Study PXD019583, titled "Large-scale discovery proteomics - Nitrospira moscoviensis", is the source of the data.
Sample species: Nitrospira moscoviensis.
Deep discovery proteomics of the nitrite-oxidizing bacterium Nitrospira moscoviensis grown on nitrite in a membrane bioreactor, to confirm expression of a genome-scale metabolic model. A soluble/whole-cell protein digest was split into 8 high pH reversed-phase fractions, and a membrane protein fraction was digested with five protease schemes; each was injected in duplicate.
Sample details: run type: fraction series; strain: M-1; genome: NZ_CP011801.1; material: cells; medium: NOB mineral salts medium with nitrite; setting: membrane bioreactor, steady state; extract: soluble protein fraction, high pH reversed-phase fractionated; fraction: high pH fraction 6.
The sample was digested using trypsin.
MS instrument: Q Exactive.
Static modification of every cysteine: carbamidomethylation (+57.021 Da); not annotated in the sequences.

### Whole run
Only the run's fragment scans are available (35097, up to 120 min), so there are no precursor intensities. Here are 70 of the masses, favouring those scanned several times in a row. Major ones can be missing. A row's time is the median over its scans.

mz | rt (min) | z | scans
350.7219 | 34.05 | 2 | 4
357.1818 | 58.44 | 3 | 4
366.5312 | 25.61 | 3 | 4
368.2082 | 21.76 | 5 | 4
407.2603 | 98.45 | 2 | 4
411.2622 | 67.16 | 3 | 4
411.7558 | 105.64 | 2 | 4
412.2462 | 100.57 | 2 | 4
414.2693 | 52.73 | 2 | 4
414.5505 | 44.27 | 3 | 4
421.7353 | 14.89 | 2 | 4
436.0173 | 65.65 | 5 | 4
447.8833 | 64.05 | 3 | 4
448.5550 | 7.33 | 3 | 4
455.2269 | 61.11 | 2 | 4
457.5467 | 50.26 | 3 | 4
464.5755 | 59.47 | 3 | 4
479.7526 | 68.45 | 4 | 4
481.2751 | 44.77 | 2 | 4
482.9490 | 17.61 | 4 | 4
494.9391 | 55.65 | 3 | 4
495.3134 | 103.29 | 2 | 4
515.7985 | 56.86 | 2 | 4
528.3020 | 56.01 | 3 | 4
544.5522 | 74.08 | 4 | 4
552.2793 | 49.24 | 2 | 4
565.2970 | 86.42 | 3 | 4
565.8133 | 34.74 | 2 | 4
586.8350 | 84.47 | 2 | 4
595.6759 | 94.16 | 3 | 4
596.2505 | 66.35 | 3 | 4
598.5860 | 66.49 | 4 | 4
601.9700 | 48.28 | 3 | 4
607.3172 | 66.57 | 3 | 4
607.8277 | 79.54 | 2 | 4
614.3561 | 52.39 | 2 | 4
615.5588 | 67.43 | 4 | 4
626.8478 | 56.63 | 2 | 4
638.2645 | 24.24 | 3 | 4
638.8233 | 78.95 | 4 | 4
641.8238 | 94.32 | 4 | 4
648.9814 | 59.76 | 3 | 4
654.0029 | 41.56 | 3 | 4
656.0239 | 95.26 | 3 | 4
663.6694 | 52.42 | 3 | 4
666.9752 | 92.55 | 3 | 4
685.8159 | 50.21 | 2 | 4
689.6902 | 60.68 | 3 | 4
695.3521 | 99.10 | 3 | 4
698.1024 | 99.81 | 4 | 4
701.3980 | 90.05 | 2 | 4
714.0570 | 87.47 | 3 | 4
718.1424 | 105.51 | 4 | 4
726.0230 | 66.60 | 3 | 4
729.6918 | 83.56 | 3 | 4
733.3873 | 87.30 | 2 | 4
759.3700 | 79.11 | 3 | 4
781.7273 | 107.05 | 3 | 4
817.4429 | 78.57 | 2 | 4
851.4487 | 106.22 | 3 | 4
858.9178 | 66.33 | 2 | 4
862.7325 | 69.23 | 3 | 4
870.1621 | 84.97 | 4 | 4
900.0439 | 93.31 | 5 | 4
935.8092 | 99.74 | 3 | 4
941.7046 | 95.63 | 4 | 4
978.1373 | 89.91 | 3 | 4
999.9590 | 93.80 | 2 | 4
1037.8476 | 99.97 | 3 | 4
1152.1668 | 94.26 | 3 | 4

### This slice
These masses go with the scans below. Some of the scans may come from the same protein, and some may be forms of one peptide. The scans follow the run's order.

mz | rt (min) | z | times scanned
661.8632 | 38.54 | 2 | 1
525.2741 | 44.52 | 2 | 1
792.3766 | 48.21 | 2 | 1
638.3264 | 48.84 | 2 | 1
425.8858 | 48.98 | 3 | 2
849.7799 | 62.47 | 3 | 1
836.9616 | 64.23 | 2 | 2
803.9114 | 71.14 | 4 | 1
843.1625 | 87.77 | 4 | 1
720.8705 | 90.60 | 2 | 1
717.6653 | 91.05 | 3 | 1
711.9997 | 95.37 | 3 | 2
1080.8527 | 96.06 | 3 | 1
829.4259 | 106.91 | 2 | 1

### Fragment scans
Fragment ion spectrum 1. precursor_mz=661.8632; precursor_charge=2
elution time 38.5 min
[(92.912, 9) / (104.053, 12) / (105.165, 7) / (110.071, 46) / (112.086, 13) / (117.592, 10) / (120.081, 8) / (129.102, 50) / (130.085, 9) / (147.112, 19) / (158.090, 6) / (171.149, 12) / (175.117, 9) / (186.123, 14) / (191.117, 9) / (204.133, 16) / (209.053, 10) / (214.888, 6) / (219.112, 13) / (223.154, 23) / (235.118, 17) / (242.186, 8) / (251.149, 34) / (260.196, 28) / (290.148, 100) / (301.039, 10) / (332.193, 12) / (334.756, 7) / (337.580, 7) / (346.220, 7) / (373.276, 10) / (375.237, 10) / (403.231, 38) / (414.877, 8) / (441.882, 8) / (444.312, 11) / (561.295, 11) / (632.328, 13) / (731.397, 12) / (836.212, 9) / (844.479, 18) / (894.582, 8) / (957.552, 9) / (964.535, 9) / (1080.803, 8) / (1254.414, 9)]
What each peak is: 147.112 (y1), 204.133 (y2), 332.193 (y4), 561.295 (y7), 632.328 (y8), 731.397 (y9), 844.479 (y10), 957.552 (y11), 129.102 (y1-H2O), 130.085 (y1-NH3), 186.123 (y2-H2O), 104.053 (immonium M), 110.071 (immonium H)
Proposed peptide: MPHLLVAGATGAGK
Reliability: secure, 99%
Other candidates: none in contention

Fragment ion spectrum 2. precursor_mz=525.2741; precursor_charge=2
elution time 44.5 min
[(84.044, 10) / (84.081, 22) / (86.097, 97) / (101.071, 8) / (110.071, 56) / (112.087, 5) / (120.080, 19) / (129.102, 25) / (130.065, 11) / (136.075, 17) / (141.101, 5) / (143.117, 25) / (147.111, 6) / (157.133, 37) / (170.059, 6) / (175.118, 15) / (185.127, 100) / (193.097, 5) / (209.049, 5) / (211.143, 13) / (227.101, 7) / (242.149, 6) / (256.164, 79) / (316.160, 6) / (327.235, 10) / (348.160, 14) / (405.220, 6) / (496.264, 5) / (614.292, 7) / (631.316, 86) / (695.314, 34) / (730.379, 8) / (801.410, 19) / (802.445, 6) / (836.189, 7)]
What each peak is: 175.118 (y1), 695.314 (y5), 348.160 (y5 2+), 185.127 (b2), 256.164 (b3), 405.220 (y3-CH4SO), 631.316 (y5-CH4SO), 316.160 (y5-CH4SO 2+), 730.379 (y6-CH4SO), 157.133 (a2), 227.101 (internal PE), 242.149 (internal AAV), 84.044 (immonium E-H2O), 86.097 (immonium L/I), 112.087 (immonium R-NH3), 120.080 (immonium F)
Proposed peptide: LAAVPEFM[+15.9949]R
Reliability: probable, 95%
Other candidates: none in contention

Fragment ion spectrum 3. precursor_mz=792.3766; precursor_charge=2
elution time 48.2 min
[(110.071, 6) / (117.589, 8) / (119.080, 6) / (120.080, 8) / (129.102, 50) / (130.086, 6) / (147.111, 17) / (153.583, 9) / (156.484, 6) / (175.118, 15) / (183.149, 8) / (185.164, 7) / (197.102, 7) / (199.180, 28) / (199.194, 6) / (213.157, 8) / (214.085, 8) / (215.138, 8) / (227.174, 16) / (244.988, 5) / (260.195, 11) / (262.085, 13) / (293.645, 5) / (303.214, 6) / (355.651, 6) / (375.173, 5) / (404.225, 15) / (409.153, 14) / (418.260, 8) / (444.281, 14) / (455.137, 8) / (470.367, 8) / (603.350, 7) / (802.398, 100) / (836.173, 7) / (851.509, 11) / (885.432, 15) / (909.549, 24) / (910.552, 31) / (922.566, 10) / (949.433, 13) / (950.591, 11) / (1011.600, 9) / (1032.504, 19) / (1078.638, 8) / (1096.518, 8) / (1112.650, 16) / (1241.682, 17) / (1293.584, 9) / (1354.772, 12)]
What each peak is: 175.118 (y1), 404.225 (y4), 802.398 (y8), 949.433 (y9), 1096.518 (y10), 227.174 (b2), 885.432 (y9-CH4SO), 1032.504 (y10-CH4SO), 1293.584 (y12-CH4SO), 199.180 (a2), 409.153 (internal TCF), 455.137 (internal CFM[+15.9949]), 120.080 (immonium F)
Proposed peptide: ILTCFM[+15.9949]PATEGTAR
Reliability: probable, 90%
Other candidates: none in contention

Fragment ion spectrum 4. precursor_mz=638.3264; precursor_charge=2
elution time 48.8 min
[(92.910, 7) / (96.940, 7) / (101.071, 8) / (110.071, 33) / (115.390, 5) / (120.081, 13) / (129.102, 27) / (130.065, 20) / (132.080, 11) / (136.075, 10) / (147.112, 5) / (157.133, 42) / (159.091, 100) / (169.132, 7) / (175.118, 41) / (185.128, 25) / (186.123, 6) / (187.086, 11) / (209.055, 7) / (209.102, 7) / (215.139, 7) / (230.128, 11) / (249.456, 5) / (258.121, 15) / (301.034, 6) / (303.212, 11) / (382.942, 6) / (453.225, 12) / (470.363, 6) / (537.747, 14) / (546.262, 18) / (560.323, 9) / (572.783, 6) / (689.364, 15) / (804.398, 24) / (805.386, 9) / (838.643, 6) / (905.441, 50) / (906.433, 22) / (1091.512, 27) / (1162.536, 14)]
What each peak is: 175.118 (y1), 303.212 (y2), 560.323 (y4), 689.364 (y5), 804.398 (y6), 905.441 (y7), 453.225 (y7 2+), 1091.512 (y8), 546.262 (y8 2+), 1162.536 (y9), 185.128 (b2), 537.747 (y8-NH3 2+), 572.783 (y9-H2O 2+), 157.133 (a2), 230.128 (internal AW-CO), 258.121 (internal AW), 159.091 (immonium W)
Proposed peptide: IAWTDEAWKR
Reliability: secure, 99%
Other candidates: none in contention

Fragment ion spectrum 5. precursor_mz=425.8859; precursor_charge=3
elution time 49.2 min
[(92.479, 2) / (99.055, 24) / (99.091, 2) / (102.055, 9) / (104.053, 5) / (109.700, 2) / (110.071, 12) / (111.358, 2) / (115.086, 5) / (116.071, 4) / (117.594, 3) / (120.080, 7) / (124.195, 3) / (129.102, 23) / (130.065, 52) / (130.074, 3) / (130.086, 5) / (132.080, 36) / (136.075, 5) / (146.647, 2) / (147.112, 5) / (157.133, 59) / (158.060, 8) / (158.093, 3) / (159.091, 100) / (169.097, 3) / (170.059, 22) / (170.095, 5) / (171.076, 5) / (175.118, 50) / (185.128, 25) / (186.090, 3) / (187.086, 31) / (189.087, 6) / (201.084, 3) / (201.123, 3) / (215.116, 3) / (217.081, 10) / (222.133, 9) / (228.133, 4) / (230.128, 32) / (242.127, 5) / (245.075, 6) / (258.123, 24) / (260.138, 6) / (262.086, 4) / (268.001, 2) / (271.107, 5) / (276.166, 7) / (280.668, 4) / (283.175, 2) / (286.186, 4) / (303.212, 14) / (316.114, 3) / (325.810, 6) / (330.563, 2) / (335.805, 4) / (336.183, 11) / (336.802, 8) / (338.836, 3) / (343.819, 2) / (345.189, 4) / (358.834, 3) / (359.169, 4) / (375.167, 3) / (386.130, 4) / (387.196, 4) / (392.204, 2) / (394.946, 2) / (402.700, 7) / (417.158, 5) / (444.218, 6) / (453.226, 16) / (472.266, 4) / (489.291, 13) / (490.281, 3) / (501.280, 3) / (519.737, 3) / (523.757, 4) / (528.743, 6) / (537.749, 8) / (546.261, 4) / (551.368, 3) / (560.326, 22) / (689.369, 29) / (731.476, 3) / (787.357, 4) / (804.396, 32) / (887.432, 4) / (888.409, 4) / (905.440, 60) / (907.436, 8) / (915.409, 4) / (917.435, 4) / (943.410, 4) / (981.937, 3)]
Same neutral mass as scan 4, at another charge and at about the same time. Shared peaks include that scan's y1, y2, y4, y5, y6, y7, y7 2+ and y8 2+.
What each peak is: 175.118 (y1), 303.212 (y2), 489.291 (y3), 560.326 (y4), 280.668 (y4 2+), 689.369 (y5), 345.189 (y5 2+), 804.396 (y6), 402.700 (y6 2+), 905.440 (y7), 453.226 (y7 2+), 546.261 (y8 2+), 185.128 (b2), 787.357 (b7), 158.093 (y1-NH3), 286.186 (y2-NH3), 472.266 (y3-NH3), 336.183 (y5-H2O 2+), 887.432 (y7-H2O), 888.409 (y7-NH3), 444.218 (y7-H2O 2+), 537.749 (y8-NH3 2+), 157.133 (a2), 189.087 (internal TD-CO), 201.084 (internal EA), 217.081 (internal TD), 230.128 (internal AW-CO), 245.075 (internal DE), 258.123 (internal AW), 316.114 (internal DEA), 359.169 (internal AWT), 417.158 (internal TDEA), 102.055 (immonium E), 159.091 (immonium W)
Proposed peptide: IAWTDEAWKR
Reliability: secure, 99%
Other candidates: none in contention

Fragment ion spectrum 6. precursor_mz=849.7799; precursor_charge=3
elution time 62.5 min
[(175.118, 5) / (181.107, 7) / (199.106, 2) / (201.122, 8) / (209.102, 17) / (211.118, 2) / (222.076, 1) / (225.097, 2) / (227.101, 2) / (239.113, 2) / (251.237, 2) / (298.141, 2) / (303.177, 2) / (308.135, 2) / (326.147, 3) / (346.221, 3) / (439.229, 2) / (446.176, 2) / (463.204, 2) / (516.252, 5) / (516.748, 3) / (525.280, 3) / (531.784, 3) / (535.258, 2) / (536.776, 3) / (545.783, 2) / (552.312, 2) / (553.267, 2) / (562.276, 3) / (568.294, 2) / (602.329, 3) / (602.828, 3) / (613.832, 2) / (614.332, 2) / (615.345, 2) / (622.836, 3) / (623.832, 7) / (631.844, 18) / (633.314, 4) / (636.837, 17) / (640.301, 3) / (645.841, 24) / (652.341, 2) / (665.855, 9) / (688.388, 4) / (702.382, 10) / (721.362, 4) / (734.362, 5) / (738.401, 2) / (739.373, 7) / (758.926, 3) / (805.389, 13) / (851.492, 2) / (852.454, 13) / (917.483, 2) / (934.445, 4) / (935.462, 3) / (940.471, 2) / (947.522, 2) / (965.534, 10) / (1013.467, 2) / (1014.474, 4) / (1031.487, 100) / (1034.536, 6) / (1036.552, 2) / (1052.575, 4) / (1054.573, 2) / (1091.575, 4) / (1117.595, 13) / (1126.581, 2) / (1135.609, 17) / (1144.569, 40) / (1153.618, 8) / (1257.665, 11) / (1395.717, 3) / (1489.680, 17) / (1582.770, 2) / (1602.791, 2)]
What each peak is: 175.118 (y1), 303.177 (y2), 463.204 (y3), 562.276 (y4), 633.314 (y5), 734.362 (y6), 805.389 (y7), 934.445 (y8), 1031.487 (y9), 516.252 (y9 2+), 1144.569 (y10), 1257.665 (y11), 1582.770 (y14), 201.122 (b2), 553.267 (b6), 640.301 (b7), 739.373 (b8), 852.454 (b9), 965.534 (b10), 1052.575 (b11), 1153.618 (b12), 645.841 (b13 2+), 702.382 (b14 2+), 758.926 (b15 2+), 446.176 (y3-NH3), 1013.467 (y9-H2O), 1014.474 (y9-NH3), 1126.581 (y10-H2O), 535.258 (b6-H2O), 721.362 (b8-H2O), 947.522 (b10-H2O), 1135.609 (b12-H2O), 636.837 (b13-H2O 2+), 525.280 (a6), 199.106 (internal PE-CO), 211.118 (internal TH-CO), 225.097 (internal SH), 227.101 (internal PE), 239.113 (internal TH), 298.141 (internal PEA), 308.135 (internal STH-H2O), 326.147 (internal STH), 439.229 (internal LSTH)
Proposed peptide: SLAGSHSVILSTHILPEATAVCQR
Reliability: secure, 99%
Other candidates: none in contention

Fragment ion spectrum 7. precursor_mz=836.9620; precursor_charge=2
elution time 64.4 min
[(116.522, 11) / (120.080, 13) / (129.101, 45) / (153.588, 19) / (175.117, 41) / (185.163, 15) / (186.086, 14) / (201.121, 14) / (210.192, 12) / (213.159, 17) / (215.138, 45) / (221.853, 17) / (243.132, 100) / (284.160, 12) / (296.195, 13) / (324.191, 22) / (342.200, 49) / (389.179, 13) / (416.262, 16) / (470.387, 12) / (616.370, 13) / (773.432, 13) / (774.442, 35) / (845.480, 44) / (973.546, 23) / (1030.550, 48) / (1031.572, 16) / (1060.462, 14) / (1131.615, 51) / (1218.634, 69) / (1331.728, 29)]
What each peak is: 175.117 (y1), 416.262 (y3), 616.370 (y5), 774.442 (y7), 845.480 (y8), 973.546 (y9), 1030.550 (y10), 1131.615 (y11), 1218.634 (y12), 1331.728 (y13), 243.132 (b2), 342.200 (b3), 324.191 (b3-H2O), 215.138 (a2), 185.163 (internal LV-CO), 186.086 (internal GQ), 201.121 (internal LS), 213.159 (internal LV)
Proposed peptide: ELVLSTGQASASLIQR
Reliability: secure, 99%
Other candidates: none in contention

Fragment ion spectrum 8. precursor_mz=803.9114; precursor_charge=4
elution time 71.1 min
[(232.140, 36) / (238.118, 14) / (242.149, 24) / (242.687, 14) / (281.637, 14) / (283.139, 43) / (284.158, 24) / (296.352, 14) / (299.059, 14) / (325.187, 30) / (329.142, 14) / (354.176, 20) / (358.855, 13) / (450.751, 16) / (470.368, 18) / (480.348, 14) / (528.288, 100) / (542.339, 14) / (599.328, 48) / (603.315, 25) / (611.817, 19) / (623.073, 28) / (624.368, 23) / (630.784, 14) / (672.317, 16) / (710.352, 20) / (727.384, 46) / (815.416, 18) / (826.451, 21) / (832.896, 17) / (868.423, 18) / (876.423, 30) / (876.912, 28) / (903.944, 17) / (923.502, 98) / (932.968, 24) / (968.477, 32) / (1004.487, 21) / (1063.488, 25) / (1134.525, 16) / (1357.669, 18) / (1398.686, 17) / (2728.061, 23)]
What each peak is: 232.140 (y2), 528.288 (y5), 599.328 (y6), 727.384 (y7), 826.451 (y8), 923.502 (y9), 603.315 (y12 2+), 450.751 (b8 2+), 932.968 (b17 2+), 968.477 (b18 2+), 710.352 (y7-NH3), 242.149 (internal IGA), 283.139 (internal APN), 325.187 (internal PVQ), 354.176 (internal AAPN)
Proposed peptide: ISPFTEKPAWHDGLDIGAAPNAPVQAPAQGR at M+1
Reliability: probable, 90%
Other candidates: none in contention

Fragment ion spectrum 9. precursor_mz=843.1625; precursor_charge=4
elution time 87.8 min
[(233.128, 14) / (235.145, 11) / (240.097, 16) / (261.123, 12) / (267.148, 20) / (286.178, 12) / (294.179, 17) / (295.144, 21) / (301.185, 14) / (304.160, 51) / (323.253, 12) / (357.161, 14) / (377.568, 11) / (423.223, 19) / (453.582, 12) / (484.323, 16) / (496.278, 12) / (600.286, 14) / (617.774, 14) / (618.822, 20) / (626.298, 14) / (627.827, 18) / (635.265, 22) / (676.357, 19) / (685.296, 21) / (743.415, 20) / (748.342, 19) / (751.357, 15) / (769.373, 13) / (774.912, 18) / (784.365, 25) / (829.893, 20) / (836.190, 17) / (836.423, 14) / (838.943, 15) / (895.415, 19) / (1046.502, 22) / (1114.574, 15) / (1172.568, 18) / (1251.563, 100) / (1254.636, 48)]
What each peak is: 304.160 (y2), 635.265 (y5), 748.342 (y6), 895.415 (y7), 1251.563 (y10), 626.298 (y10 2+), 1254.636 (b12), 627.827 (b12 2+), 676.357 (b13 2+), 838.943 (b16 2+), 617.774 (y10-NH3 2+), 618.822 (b12-H2O 2+), 294.179 (internal PPV), 357.161 (internal PMQ), 423.223 (internal PPVE)
Proposed peptide: KVAGLHEAFAETPPVEQAELPMQFLSEDER at M+1
Reliability: probable, 85%
Other candidates: anything else [outside chance, 15%]

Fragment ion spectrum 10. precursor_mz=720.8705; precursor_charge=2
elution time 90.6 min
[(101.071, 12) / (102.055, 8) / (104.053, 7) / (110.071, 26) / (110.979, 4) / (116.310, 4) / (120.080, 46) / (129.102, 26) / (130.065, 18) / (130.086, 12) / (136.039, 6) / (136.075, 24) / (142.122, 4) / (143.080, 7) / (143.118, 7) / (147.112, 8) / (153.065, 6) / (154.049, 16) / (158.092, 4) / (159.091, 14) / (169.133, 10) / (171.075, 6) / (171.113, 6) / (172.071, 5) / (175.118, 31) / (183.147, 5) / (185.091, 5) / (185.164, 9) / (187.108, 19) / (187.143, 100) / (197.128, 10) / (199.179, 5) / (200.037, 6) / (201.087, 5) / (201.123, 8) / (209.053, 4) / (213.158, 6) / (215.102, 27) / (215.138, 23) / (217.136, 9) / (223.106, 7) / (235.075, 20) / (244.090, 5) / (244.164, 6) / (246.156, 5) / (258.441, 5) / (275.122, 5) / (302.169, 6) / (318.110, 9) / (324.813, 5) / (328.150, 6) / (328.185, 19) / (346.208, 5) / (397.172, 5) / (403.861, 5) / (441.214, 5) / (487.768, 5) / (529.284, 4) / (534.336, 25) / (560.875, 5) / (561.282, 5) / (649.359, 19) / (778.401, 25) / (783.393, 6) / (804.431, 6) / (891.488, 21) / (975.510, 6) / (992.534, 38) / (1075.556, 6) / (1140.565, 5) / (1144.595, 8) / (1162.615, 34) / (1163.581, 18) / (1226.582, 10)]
What each peak is: 175.118 (y1), 534.336 (y4), 649.359 (y5), 778.401 (y6), 891.488 (y7), 992.534 (y8), 215.138 (b2), 302.169 (b3), 158.092 (y1-NH3), 975.510 (y8-NH3), 487.768 (y8-H2O 2+), 561.282 (y9-H2O 2+), 197.128 (b2-H2O), 187.143 (a2), 187.108 (internal DV-CO), 201.123 (internal IS), 215.102 (internal DV), 235.075 (internal SM[+15.9949]), 102.055 (immonium E), 104.053 (immonium M), 120.080 (immonium F)
Proposed peptide: TISM[+15.9949]TLEDVFLR
Reliability: secure, 99%
Other candidates: none in contention

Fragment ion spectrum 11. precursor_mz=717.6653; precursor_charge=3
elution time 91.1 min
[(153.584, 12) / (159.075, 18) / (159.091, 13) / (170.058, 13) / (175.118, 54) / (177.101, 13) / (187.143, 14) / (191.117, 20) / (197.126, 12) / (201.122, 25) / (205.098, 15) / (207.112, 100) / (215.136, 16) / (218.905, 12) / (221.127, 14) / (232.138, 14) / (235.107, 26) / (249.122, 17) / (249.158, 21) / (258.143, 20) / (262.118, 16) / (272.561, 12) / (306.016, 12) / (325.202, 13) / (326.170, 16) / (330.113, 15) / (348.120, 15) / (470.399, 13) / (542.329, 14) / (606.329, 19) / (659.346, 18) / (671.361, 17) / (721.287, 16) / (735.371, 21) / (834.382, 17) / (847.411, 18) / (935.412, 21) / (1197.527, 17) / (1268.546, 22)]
What each peak is: 606.329 (y5), 735.371 (y6), 235.107 (b2), 721.287 (b6), 834.382 (b7), 935.412 (b8), 1197.527 (b10), 1268.546 (b11), 258.143 (y2-NH3), 542.329 (y5-CH4SO), 207.112 (a2), 330.113 (internal EM[+15.9949]A-H2O), 348.120 (internal EM[+15.9949]A)
Proposed peptide: SFGYHELTFDAFEM[+15.9949]ALQK at M+1
Reliability: probable, 90%
Other candidates: none in contention

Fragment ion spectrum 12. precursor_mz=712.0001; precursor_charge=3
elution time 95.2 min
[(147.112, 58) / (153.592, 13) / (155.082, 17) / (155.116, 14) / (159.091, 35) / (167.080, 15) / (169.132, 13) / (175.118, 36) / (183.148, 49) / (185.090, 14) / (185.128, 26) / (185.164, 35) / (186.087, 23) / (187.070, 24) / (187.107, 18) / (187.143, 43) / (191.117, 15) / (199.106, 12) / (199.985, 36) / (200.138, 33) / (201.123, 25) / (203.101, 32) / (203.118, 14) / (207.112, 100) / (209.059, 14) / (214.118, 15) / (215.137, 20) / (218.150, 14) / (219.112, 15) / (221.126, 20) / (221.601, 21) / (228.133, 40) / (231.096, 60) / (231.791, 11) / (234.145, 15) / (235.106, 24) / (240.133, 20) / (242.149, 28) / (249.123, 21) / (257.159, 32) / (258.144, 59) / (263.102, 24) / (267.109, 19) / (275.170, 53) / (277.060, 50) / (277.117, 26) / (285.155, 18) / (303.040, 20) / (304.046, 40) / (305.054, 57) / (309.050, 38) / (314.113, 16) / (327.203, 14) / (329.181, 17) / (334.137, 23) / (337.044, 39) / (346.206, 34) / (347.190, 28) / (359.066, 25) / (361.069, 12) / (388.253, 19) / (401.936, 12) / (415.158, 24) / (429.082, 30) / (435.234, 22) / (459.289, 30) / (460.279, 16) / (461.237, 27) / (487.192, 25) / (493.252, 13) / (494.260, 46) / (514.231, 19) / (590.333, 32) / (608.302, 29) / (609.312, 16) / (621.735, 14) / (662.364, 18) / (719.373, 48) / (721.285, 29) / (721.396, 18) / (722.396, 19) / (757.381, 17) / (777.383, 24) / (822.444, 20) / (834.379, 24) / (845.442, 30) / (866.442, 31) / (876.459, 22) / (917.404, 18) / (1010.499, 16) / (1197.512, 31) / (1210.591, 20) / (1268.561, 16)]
What each peak is: 147.112 (y1), 275.170 (y2), 388.253 (y3), 459.289 (y4), 590.333 (y5), 719.373 (y6), 866.442 (y7), 235.106 (b2), 721.285 (b6), 834.379 (b7), 1197.512 (b10), 1268.561 (b11), 257.159 (y2-H2O), 258.144 (y2-NH3), 917.404 (b8-H2O), 207.112 (a2), 334.137 (internal FDA), 487.192 (internal GYHE)
Proposed peptide: SFGYHELTFDAFEMALQK
Reliability: secure, 99%
Other candidates: none in contention

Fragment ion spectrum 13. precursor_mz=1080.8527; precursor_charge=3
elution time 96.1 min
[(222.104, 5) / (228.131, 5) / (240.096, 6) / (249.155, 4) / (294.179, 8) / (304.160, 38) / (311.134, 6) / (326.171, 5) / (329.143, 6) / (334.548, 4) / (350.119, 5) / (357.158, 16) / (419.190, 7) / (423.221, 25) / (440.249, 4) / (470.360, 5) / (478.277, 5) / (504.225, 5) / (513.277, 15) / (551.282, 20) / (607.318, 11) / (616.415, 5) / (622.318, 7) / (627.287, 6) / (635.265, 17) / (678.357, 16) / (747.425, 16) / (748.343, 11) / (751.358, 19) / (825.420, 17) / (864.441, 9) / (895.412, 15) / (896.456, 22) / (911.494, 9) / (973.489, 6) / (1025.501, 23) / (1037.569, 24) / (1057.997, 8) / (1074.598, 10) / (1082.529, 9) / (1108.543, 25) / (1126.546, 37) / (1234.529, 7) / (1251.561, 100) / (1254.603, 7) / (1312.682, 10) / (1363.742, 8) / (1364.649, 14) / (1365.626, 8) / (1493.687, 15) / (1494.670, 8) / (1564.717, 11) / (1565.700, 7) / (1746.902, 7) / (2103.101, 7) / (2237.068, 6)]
What each peak is: 304.160 (y2), 419.190 (y3), 635.265 (y5), 748.343 (y6), 895.412 (y7), 1251.561 (y10), 1364.649 (y11), 1493.687 (y12), 1564.717 (y13), 1057.997 (y18 2+), 1108.543 (y19 2+), 228.131 (b3), 478.277 (b5), 607.318 (b6), 678.357 (b7), 825.420 (b8), 896.456 (b9), 1025.501 (b10), 1126.546 (b11), 1234.529 (y10-NH3), 294.179 (internal PPV), 311.134 (internal EQA-H2O), 326.171 (internal PVE), 329.143 (internal EQA), 357.158 (internal PMQ), 423.221 (internal PPVE), 504.225 (internal PMQF), 551.282 (internal PPVEQ), 622.318 (internal PPVEQA)
Proposed peptide: VAGLHEAFAETPPVEQAELPMQFLSEDER
Reliability: secure, 99%
Other candidates: none in contention

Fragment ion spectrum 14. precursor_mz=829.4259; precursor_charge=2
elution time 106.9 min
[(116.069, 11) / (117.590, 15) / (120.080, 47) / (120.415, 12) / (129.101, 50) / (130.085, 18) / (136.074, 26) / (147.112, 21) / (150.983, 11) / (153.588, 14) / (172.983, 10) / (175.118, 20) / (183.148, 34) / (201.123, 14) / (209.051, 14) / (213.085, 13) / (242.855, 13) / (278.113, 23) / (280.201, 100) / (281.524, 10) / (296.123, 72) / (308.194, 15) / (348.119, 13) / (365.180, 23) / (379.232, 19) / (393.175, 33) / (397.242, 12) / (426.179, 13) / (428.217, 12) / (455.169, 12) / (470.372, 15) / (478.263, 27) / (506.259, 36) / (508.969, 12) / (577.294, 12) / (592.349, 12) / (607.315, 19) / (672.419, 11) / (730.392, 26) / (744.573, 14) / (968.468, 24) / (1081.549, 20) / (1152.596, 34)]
What each peak is: 147.112 (y1), 607.315 (y5), 968.468 (y8), 1081.549 (y9), 730.392 (y13 2+), 296.123 (b3), 393.175 (b4), 506.259 (b5), 577.294 (b6), 1152.596 (b11), 129.101 (y1-H2O), 130.085 (y1-NH3), 278.113 (b3-H2O), 365.180 (a4), 478.263 (a5), 201.123 (internal VT), 308.194 (internal PPI), 348.119 (internal TDM), 379.232 (internal PPIA), 120.080 (immonium F)
Proposed peptide: [-17.0265]-QSPPIALDFVTDMLK
Reliability: secure, 99%
Other candidates: none in contention

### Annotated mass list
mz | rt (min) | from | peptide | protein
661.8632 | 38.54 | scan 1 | MPHLLVAGATGAGK | ftsK
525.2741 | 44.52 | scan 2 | LAAVPEFM[+15.9949]R | Light-independent protochlorophyllide reductase subunit B-like C-terminal domain-containing protein (A0A0K2G763)
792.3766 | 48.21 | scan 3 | ILTCFM[+15.9949]PATEGTAR | ABC-type transport system, ATPase component (A0A0K2G9F7)
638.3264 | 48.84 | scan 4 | IAWTDEAWKR | Light-independent protochlorophyllide reductase subunit B-like C-terminal domain-containing protein (A0A0K2G763)
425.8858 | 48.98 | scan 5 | IAWTDEAWKR | Light-independent protochlorophyllide reductase subunit B-like C-terminal domain-containing protein (A0A0K2G763)
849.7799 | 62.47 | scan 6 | SLAGSHSVILSTHILPEATAVCQR | ABC-type transport system, ATPase component (A0A0K2G9F7)
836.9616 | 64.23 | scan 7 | ELVLSTGQASASLIQR | ftsK
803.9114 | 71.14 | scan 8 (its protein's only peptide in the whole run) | ISPFTEKPAWHDGLDIGAAPNAPVQAPAQGR at M+1 | M23ase beta-sheet core domain-containing protein (A0A0K2GIV0) (rests on one peptide)
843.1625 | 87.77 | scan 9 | KVAGLHEAFAETPPVEQAELPMQFLSEDER at M+1 | ftsK
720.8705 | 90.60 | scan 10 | TISM[+15.9949]TLEDVFLR | ABC-type transport system, ATPase component (A0A0K2G9F7)
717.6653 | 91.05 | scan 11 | SFGYHELTFDAFEM[+15.9949]ALQK at M+1 | Light-independent protochlorophyllide reductase subunit B-like C-terminal domain-containing protein (A0A0K2G763)
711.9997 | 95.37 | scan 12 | SFGYHELTFDAFEMALQK | Light-independent protochlorophyllide reductase subunit B-like C-terminal domain-containing protein (A0A0K2G763)
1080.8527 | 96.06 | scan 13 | VAGLHEAFAETPPVEQAELPMQFLSEDER | ftsK
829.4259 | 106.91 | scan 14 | [-17.0265]-QSPPIALDFVTDMLK | Light-independent protochlorophyllide reductase subunit B-like C-terminal domain-containing protein (A0A0K2G763)

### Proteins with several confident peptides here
- Scans 1, 7, 9 and 13: 4 peptides of DNA translocase FtsK 2 (ftsK, A0A0K2G7I9). These scans cover residues 441-454, 538-567 and 749-764 of its 809 residues.
- Scans 2, 4, 5, 11, 12 and 14: 4 peptides of Light-independent protochlorophyllide reductase subunit B-like C-terminal domain-containing protein (NITMOv2_0362, A0A0K2G763). These scans cover residues 95-103, 160-174, 205-214 and 264-281 of its 333 residues.
- Scans 3, 6 and 10: 3 peptides of ABC-type transport system, ATPase component (NITMOv2_1175, A0A0K2G9F7). These scans cover residues 46-59, 177-200 and 291-302 of its 331 residues.